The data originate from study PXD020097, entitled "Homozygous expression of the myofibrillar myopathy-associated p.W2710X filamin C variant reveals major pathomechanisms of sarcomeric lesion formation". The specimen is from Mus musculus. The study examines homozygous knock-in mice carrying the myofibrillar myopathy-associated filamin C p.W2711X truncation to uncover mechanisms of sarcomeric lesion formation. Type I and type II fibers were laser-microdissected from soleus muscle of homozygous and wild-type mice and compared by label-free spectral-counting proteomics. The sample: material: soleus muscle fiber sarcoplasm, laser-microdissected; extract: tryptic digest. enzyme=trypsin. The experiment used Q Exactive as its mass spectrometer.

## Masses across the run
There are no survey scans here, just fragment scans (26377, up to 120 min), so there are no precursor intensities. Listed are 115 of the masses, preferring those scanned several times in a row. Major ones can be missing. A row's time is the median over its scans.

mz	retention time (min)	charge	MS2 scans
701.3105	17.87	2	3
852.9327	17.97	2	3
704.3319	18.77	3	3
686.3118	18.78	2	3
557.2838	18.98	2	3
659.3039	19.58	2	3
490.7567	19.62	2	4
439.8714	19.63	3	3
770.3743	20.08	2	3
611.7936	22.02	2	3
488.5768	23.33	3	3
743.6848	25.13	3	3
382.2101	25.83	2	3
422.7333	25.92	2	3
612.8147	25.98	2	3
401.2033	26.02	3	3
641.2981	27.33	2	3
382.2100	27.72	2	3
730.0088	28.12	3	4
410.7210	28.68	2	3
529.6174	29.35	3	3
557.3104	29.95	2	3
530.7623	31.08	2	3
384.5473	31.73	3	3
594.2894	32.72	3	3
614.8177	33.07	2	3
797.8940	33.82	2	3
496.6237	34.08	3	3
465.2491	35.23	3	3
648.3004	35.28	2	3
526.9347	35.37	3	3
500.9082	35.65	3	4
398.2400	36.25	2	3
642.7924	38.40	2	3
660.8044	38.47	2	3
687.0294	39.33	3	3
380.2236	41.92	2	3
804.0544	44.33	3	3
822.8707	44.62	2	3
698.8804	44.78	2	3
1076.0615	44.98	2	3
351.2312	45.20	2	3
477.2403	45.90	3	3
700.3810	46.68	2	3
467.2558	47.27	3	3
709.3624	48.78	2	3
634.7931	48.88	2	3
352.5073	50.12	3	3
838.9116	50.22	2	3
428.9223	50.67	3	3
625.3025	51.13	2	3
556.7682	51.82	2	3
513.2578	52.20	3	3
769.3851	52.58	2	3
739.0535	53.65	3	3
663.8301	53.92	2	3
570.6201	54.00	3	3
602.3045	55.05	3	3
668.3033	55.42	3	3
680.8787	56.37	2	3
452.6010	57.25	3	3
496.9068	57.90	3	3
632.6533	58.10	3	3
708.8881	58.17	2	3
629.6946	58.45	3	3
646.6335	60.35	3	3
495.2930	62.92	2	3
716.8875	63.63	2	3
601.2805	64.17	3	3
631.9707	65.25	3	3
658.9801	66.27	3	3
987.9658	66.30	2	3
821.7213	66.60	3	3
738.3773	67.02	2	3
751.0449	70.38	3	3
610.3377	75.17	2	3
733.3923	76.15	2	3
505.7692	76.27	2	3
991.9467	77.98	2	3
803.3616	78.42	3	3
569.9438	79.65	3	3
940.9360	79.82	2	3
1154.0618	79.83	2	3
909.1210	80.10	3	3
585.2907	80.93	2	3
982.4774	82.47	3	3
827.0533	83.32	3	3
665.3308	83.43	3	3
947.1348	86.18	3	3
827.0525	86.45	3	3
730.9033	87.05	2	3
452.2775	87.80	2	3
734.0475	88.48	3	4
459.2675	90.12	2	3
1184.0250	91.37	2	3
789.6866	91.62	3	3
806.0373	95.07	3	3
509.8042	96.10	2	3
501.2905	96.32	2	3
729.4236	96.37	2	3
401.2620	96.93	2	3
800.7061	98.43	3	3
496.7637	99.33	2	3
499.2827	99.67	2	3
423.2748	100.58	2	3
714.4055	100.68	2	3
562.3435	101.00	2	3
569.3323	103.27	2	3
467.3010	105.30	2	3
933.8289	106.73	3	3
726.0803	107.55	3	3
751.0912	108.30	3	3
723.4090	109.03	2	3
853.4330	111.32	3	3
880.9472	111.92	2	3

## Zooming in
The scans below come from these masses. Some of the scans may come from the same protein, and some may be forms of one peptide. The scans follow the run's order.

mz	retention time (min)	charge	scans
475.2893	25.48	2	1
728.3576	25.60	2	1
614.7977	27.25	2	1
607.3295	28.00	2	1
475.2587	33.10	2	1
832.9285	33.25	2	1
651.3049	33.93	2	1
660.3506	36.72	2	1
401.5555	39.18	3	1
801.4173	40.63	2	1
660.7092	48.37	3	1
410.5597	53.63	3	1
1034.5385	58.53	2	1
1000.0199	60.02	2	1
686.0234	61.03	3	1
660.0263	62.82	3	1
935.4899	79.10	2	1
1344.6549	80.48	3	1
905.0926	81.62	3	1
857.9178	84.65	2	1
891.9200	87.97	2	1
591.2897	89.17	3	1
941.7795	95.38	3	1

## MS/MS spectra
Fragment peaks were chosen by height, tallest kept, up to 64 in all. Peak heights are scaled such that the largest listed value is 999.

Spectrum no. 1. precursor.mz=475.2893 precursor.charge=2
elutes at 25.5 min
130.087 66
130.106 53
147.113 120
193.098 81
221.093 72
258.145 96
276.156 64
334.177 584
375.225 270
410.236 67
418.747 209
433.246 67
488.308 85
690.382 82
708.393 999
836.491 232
Call: IKGYIVEK, very likely, 95% / IKGYVIEK, long shot, 5%
Different peptides fit this precursor.
What each peak is (best match): {"y1-NH3": 130.09, "y1": 147.11, "int GY-CO": 193.10, "int GY": 221.09, "y2-H2O": 258.15, "y2": 276.16, "int GYI": 334.18, "y3": 375.23, "y7-NH3(2+)": 410.24, "y7(2+)": 418.75, "int GYIV": 433.25, "y4": 488.31, "y6-H2O": 690.38, "y6": 708.39, "y7": 836.49}

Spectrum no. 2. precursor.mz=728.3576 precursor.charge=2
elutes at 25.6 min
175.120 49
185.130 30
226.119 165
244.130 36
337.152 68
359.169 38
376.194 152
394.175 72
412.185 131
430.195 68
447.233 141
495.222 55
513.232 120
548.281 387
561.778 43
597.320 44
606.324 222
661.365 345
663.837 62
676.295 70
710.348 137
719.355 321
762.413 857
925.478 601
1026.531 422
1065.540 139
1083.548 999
Call: EDKGTYTITASNR, near certain, 99%
What each peak is: {"y1": 175.12, "int DK": 244.13, "y3-NH3": 359.17, "y3": 376.19, "b4-H2O": 412.19, "b4": 430.20, "y4": 447.23, "b5-H2O": 513.23, "y5": 548.28, "y11-H2O(2+)": 597.32, "y11(2+)": 606.32, "y6": 661.37, "y12(2+)": 663.84, "b6-H2O": 676.30, "precursor-H2O(2+)": 719.36, "y7": 762.41, "y8": 925.48, "y9": 1026.53, "y10-H2O": 1065.54, "y10": 1083.55}

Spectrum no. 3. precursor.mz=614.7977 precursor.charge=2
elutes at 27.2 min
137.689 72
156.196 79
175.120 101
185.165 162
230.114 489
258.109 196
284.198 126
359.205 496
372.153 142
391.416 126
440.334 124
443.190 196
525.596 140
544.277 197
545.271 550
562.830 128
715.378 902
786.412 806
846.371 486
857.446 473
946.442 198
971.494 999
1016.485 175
Call: [+57.0215]-AENAAGIGEPSR, toss-up, 60% / AE[+57.0215]NAAGIGEPSR, long shot, 10%
Positional isomers that this scan does not fully resolve.
What each peak is (best match): {"y1": 175.12, "a2": 230.11, "b2": 258.11, "y3": 359.21, "b3": 372.15, "b4": 443.19, "y5": 545.27, "y7": 715.38, "y8": 786.41, "y9": 857.45, "y10": 971.49}

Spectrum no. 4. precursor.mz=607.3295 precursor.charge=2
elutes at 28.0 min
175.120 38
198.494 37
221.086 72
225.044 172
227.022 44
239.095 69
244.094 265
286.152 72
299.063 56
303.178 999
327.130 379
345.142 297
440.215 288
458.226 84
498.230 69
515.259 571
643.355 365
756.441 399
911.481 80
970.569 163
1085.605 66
Call: [+57.0215]-ADTLLKPDQR, very likely, 90%
What each peak is: {"y1": 175.12, "b2": 244.09, "y2-NH3": 286.15, "y2": 303.18, "b3-H2O": 327.13, "b3": 345.14, "b4-H2O": 440.22, "b4": 458.23, "y4-NH3": 498.23, "y4": 515.26, "y5": 643.36, "y6": 756.44, "b8": 911.48, "y8": 970.57, "y9": 1085.61}

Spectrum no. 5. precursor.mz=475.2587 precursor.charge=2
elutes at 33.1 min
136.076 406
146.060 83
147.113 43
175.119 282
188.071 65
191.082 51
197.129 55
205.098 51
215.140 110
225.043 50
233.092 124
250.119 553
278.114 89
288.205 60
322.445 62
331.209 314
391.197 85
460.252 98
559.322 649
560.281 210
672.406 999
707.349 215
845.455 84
Call: NYIVEK[+27.9949]R, very likely, 90%
What each peak is: {"immonium Y": 136.08, "y1": 175.12, "a2": 250.12, "b2": 278.11, "y2": 331.21, "b3": 391.20, "y3": 460.25, "y4": 559.32, "y5": 672.41}

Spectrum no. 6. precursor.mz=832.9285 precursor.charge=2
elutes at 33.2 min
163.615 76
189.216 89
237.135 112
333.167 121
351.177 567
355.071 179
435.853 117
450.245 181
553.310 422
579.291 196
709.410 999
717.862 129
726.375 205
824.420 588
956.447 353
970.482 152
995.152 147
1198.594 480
Call: NVHVEVYDRPSPPR, very likely, 90%
What each peak is: {"int VH": 237.14, "b3-H2O": 333.17, "b3": 351.18, "b4": 450.25, "y5": 553.31, "b5": 579.29, "y6": 709.41, "y12-NH3(2+)": 717.86, "y12(2+)": 726.38, "precursor-NH3(2+)": 824.42, "b8": 956.45, "y8-NH3": 970.48, "y10-NH3": 1198.59}

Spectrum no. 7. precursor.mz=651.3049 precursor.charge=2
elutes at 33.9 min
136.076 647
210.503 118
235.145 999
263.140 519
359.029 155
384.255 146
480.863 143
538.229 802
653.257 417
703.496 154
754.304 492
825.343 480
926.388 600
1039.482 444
Call: YVITATN[+0.9840]SC[+57.0215]GSK, near certain, 99%
What each peak is: {"immonium Y": 136.08, "a2": 235.15, "b2": 263.14, "y5": 538.23, "y6": 653.26, "y7": 754.30, "y8": 825.34, "y9": 926.39, "y10": 1039.48}

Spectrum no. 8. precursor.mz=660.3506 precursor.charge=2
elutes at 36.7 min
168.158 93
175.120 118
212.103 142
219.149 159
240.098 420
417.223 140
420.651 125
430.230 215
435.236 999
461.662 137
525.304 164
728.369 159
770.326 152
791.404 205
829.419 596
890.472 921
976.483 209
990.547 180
Call: SDKVVIQDPYR, very likely, 90%
What each peak is: {"y1": 175.12, "y3-H2O": 417.22, "b4": 430.23, "y3": 435.24, "y6": 791.40, "y7": 890.47}

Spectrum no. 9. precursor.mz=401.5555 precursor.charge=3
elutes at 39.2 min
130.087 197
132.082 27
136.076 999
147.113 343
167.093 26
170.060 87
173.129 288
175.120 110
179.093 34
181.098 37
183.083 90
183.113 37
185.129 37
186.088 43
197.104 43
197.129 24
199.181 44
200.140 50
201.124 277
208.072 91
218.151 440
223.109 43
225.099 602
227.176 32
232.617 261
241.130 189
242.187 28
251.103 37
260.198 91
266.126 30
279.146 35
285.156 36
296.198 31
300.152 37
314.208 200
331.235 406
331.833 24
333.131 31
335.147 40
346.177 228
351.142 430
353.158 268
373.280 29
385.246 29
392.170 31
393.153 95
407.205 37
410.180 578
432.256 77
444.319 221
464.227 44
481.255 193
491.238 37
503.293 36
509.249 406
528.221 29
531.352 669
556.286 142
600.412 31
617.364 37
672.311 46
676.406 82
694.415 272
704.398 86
Call: SHQGVYSLLAK, near certain, 99%
What each peak is: {"y1-NH3": 130.09, "immonium Y": 136.08, "y1": 147.11, "int LA": 185.13, "int QG": 186.09, "a2": 197.10, "int LL-CO": 199.18, "y2-H2O": 200.14, "y2-NH3": 201.12, "y2": 218.15, "int YS-CO": 223.11, "b2": 225.10, "int LL": 227.18, "int YS": 251.10, "int HQ": 266.13, "int QGV": 285.16, "y3-NH3": 314.21, "y3": 331.24, "b3-H2O": 335.15, "b3": 353.16, "int SLLA": 385.25, "b4-H2O": 392.17, "b4-NH3": 393.15, "b4": 410.18, "y4": 444.32, "a5": 481.26, "b5-H2O": 491.24, "b5": 509.25, "y5": 531.35, "b6": 672.31, "y6-H2O": 676.41, "y6": 694.42}

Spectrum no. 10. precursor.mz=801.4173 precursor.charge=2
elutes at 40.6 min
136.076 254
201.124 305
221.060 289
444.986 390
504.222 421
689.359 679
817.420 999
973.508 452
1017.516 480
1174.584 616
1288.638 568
Call: LSINNSK[+27.9949]QGESQLR, toss-up, 40%
What each peak is: {"b2": 201.12, "y6": 689.36, "y7": 817.42, "y8": 973.51, "y10": 1174.58, "y11": 1288.64}

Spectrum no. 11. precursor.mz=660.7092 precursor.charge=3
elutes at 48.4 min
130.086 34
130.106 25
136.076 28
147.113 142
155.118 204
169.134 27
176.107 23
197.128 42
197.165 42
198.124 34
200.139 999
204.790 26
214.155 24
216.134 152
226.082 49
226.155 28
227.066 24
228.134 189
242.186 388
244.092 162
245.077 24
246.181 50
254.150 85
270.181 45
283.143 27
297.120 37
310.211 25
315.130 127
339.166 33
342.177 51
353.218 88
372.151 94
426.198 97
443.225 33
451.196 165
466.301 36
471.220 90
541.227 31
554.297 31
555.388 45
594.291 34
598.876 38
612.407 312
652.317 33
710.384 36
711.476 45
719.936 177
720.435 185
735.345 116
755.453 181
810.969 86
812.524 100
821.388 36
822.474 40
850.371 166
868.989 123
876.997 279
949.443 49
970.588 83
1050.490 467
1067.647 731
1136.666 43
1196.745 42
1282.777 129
Call: [+57.0215]-AVNEAGVSKPSATVGPVIVK, likely, 70%
What each peak is: {"y1-NH3": 130.09, "y1": 147.11, "int PV-CO": 169.13, "int PV": 197.13, "int SK-H2O": 198.12, "a2": 200.14, "int SK": 216.13, "int NE-H2O": 226.08, "int KP": 226.16, "b2": 228.13, "int NE": 244.09, "y2": 246.18, "int VGP": 254.15, "int NEA-H2O": 297.12, "int PVI": 310.21, "int NEA": 315.13, "b3": 342.18, "int VGPV": 353.22, "int NEAG": 372.15, "a4": 443.23, "b4": 471.22, "y5": 555.39, "y6": 612.41, "y7": 711.48, "y15(2+)": 719.94, "y15(2+) M+1": 720.44, "y16(2+)": 755.45, "y17-H2O(2+)": 810.97, "y8": 812.52, "y18(2+)": 877.00, "y10": 970.59, "y11": 1067.65, "y13": 1282.78}

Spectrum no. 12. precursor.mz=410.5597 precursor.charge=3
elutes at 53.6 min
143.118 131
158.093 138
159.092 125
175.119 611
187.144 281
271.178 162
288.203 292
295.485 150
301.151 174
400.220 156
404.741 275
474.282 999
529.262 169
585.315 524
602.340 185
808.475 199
Call: [+57.0215]-DKVEVQWLR, likely, 70%
What each peak is: {"y1-NH3": 158.09, "immonium W": 159.09, "y1": 175.12, "y2-NH3": 271.18, "y2": 288.20, "b2": 301.15, "b3": 400.22, "y3": 474.28, "b4": 529.26, "y4-NH3": 585.32, "y4": 602.34}

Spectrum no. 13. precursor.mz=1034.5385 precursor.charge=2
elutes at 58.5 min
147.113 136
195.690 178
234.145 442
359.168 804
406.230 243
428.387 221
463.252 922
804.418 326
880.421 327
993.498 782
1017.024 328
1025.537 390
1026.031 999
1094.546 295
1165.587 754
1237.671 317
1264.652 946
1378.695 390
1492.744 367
Call: RSDTGLYSITAVNNLGTASK, near certain, 99%
What each peak is: {"y1": 147.11, "y2": 234.15, "b3": 359.17, "y4": 406.23, "y5": 463.25, "y8": 804.42, "b8": 880.42, "b9": 993.50, "precursor-H2O(2+)": 1025.54, "precursor-NH3(2+)": 1026.03, "b10": 1094.55, "b11": 1165.59, "b12": 1264.65, "b13": 1378.70, "b14": 1492.74}

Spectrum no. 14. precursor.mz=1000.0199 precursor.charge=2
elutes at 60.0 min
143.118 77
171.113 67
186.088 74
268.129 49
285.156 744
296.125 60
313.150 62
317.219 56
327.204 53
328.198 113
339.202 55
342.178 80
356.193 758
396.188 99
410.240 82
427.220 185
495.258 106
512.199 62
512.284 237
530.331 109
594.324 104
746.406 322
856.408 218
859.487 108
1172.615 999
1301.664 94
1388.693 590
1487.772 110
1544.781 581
Call: AVNAVGVSEPSEISENVVAK, near certain, 99%
What each peak is: {"a2": 143.12, "b2": 171.11, "int NA": 186.09, "b3-NH3": 268.13, "b3": 285.16, "y3": 317.22, "int AVGV": 327.20, "a4": 328.20, "int NAVG": 342.18, "b4": 356.19, "int PSEI": 427.22, "b6-NH3": 495.26, "b6": 512.28, "y5": 530.33, "b7-NH3": 594.32, "y7": 746.41, "y8": 859.49, "y11": 1172.62, "y12": 1301.66, "y13": 1388.69, "y14": 1487.77, "y15": 1544.78}

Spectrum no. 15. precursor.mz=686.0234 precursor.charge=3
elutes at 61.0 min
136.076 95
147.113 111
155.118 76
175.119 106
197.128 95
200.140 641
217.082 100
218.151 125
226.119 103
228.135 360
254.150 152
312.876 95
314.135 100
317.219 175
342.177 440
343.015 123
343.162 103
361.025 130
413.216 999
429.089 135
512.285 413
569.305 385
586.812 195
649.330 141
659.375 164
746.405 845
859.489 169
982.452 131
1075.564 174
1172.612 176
Compared with scan 14, this peptide measures about 57.02 Da heavier. The peaks in common include that scan's y3, y7, y8 and y11. Shifted by that mass: scan 14's b2 to 228.14, b3 to 342.18, b4 to 413.22, b6 to 569.31.
Call: [+57.0215]-AVNAVGVSEPSEISENVVAK, likely, 75%
What each peak is: {"y1": 147.11, "a2": 200.14, "int SE": 217.08, "y2": 218.15, "b2": 228.14, "int SEP": 314.14, "y3": 317.22, "b3": 342.18, "int ENV": 343.16, "b4": 413.22, "b5": 512.29, "b6": 569.31, "y11(2+)": 586.81, "y6": 659.38, "y7": 746.41, "y8": 859.49, "y10": 1075.56, "y11": 1172.61}

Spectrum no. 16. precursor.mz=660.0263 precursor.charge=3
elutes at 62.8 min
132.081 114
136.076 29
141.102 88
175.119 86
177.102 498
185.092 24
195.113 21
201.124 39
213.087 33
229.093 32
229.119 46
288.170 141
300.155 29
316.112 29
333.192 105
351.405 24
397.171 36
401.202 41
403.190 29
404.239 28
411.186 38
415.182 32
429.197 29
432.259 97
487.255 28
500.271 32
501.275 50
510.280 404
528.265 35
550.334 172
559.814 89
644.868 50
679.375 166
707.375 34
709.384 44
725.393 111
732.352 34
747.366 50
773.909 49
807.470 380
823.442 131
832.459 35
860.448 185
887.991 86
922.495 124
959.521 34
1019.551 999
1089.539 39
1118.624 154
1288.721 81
Call: [+57.0215]-FKVEEGIVPDKEYVLR, likely, 65% / FK[+57.0215]VEEGIVPDKEYVLR, long shot, 5%
Positional isomers that this scan does not fully resolve.
What each peak is (best match): {"immonium Y": 136.08, "y1": 175.12, "a1": 177.10, "int PD-CO": 185.09, "int VE-CO": 201.12, "int PD": 213.09, "int VE": 229.12, "int EGI": 300.16, "int EEG": 316.11, "b2": 333.19, "y6(2+)": 404.24, "int VEEG": 415.18, "int EEGI": 429.20, "b3": 432.26, "y8-H2O(2+)": 501.28, "y8(2+)": 510.28, "y4": 550.33, "y9(2+)": 559.81, "y11(2+)": 644.87, "y5": 679.38, "y12(2+)": 709.38, "int PDKEYV": 732.35, "b6": 747.37, "y13(2+)": 773.91, "y6": 807.47, "y14(2+)": 823.44, "a7": 832.46, "b7": 860.45, "y7": 922.50, "b8": 959.52, "y8": 1019.55, "y9": 1118.62, "y11": 1288.72}

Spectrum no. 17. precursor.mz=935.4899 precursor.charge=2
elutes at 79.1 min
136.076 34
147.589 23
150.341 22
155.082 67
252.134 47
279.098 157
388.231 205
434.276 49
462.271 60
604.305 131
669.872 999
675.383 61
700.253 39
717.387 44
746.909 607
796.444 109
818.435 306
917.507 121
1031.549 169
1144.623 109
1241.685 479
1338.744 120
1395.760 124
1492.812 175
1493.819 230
Call: YDVPGPPLNVTITDVNR, near certain, 99%
What each peak is: {"immonium Y": 136.08, "int PG": 155.08, "int PGP": 252.13, "b2": 279.10, "y3": 388.23, "int PGPPL": 462.27, "y5": 604.31, "y12(2+)": 669.87, "y6": 717.39, "y14(2+)": 746.91, "y15(2+)": 796.44, "y7": 818.44, "y8": 917.51, "y9": 1031.55, "y10": 1144.62, "y11": 1241.69, "y12": 1338.74, "y13": 1395.76, "y14": 1492.81, "y14 M+1": 1493.82}

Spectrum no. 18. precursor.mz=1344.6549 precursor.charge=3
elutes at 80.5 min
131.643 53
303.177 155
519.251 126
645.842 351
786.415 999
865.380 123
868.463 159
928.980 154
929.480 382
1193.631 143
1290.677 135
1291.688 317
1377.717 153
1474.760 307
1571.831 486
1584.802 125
Call: AENEAGVGHPSEPTEILSIEDPTSPPSPPLDLHVTDAGR, very likely, 90%
What each peak is: {"y3": 303.18, "y5": 519.25, "y12(2+)": 645.84, "y15(2+)": 786.42, "b9": 865.38, "y8": 868.46, "y18(2+)": 928.98, "y11": 1193.63, "y12": 1290.68, "y13": 1377.72, "y14": 1474.76, "y15": 1571.83}

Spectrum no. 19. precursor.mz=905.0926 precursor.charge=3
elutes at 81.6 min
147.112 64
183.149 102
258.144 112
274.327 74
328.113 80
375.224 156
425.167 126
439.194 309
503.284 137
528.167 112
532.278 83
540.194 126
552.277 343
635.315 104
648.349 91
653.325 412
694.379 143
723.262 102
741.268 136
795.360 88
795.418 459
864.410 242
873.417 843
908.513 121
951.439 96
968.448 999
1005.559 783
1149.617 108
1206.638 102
Call: DSVHLTWEPPDDDGGSPLTGYVVEK, near certain, 99%
What each peak is: {"y1": 147.11, "y2-H2O": 258.14, "int PDD": 328.11, "y3": 375.22, "int PPDD": 425.17, "b4": 439.19, "y9(2+)": 503.28, "int PLTGY": 532.28, "int PPDDD": 540.19, "b5": 552.28, "b6-H2O": 635.32, "b6": 653.33, "y6": 694.38, "y7": 795.42, "y17-H2O(2+)": 864.41, "y17(2+)": 873.42, "y8": 908.51, "b8": 968.45, "y9": 1005.56, "y11": 1149.62, "y12": 1206.64}

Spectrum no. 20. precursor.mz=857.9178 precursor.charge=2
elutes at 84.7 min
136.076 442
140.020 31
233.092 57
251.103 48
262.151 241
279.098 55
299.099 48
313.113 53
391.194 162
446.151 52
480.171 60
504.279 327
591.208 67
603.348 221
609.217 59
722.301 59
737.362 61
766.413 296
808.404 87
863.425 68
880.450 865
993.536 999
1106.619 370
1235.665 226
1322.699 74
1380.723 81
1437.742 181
Call: YDGGSEIINYVLESR, near certain, 99%
What each peak is: {"immonium Y": 136.08, "a2": 251.10, "y2": 262.15, "b2": 279.10, "y3": 391.19, "b5": 480.17, "y4": 504.28, "b6-H2O": 591.21, "y5": 603.35, "b6": 609.22, "b7": 722.30, "y6": 766.41, "y7-NH3": 863.43, "y7": 880.45, "y8": 993.54, "y9": 1106.62, "y10": 1235.67, "y11": 1322.70}

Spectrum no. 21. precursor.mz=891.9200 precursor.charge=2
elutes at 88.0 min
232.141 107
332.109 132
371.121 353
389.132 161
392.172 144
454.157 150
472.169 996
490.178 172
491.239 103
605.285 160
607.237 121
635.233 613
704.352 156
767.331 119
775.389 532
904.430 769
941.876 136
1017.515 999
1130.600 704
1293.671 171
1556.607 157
Call: [+27.9949]-SDTGTYIIEAVNVC[+57.0215]GR, very likely, 85%
What each peak is: {"y2": 232.14, "b3": 332.11, "b4-H2O": 371.12, "b4": 389.13, "y3": 392.17, "b5-H2O": 472.17, "b5": 490.18, "y4": 491.24, "y5": 605.29, "b6-H2O": 635.23, "y6": 704.35, "y7": 775.39, "y8": 904.43, "y9": 1017.52, "y10": 1130.60, "y11": 1293.67}

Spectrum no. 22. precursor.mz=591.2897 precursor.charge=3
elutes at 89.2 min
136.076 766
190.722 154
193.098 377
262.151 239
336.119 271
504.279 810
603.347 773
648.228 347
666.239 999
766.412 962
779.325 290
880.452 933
Relative to scan 20, this peptide measures about 57.03 Da heavier. The peaks in common include that scan's y2, y4, y5, y6 and y7. Moved by the same mass: scan 20's b2 to 336.12, b6 to 666.24, b7 to 779.33.
Call: [+57.0215]-YDGGSEIINYVLESR, likely, 70%
What each peak is: {"immonium Y": 136.08, "a1": 193.10, "y2": 262.15, "b2": 336.12, "y4": 504.28, "y5": 603.35, "b6-H2O": 648.23, "b6": 666.24, "y6": 766.41, "b7": 779.33, "y7": 880.45}

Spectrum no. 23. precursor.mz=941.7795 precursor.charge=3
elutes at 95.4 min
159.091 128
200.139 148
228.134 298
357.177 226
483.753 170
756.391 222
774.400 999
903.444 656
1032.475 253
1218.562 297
Call: NLEVTETFDGEVSLAWEEPLTDGGSK, toss-up, 60%
What each peak is: {"immonium W": 159.09, "a2": 200.14, "b2": 228.13, "b3": 357.18, "y8-H2O": 756.39, "y8": 774.40, "y9": 903.44, "y10": 1032.48, "y11": 1218.56}

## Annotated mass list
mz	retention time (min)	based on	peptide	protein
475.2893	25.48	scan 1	IKGYIVEK	Ttn
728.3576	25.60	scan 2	EDKGTYTITASNR	Ttn
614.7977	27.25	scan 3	[+57.0215]-AENAAGIGEPSR (uncertain)	Ttn, if the peptide is right
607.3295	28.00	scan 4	[+57.0215]-ADTLLKPDQR	Ttn
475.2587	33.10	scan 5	NYIVEK[+27.9949]R	Ttn
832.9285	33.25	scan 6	NVHVEVYDRPSPPR	Ttn
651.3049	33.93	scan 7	YVITATN[+0.9840]SC[+57.0215]GSK	Ttn
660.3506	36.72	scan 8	SDKVVIQDPYR	Ttn
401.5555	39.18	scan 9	SHQGVYSLLAK	Ttn
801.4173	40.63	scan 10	LSINNSK[+27.9949]QGESQLR (only a guess)	Ttn, if the peptide is right
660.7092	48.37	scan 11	[+57.0215]-AVNEAGVSKPSATVGPVIVK (uncertain)	Ttn, if the peptide is right
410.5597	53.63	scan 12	[+57.0215]-DKVEVQWLR (uncertain)	Ttn, if the peptide is right
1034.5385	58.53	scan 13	RSDTGLYSITAVNNLGTASK	Ttn
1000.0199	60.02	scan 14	AVNAVGVSEPSEISENVVAK	Ttn
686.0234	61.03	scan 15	[+57.0215]-AVNAVGVSEPSEISENVVAK (uncertain)	Ttn, if the peptide is right
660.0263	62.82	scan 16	[+57.0215]-FKVEEGIVPDKEYVLR (uncertain)	Ttn, if the peptide is right
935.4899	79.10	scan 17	YDVPGPPLNVTITDVNR	Ttn
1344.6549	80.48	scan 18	AENEAGVGHPSEPTEILSIEDPTSPPSPPLDLHVTDAGR	Ttn
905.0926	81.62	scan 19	DSVHLTWEPPDDDGGSPLTGYVVEK	Ttn
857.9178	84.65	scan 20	YDGGSEIINYVLESR	Ttn
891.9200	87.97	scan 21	[+27.9949]-SDTGTYIIEAVNVC[+57.0215]GR	Ttn
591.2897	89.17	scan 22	[+57.0215]-YDGGSEIINYVLESR (uncertain)	Ttn, if the peptide is right
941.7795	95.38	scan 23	NLEVTETFDGEVSLAWEEPLTDGGSK (uncertain)	Ttn, if the peptide is right

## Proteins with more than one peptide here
- Scans 1, 2, 4, 5, 6, 7, 8, 9, 13, 14, 17, 18, 19, 20 and 21: 15 peptides of Titin (Ttn, A2ASS6). These scans cover residues 14977-14993, 15291-15315, 15408-15415, 15516-15525, 15545-15560, 15906-15912, 16049-16087, 16151-16170, 16963-16974, 17259-17271, 17278-17291, 17376-17386, 17977-17996, 18377-18387 and 18531-18545 of its 35213 residues. Scans 3, 10, 11, 12, 15, 16, 22 and 23 may belong here too.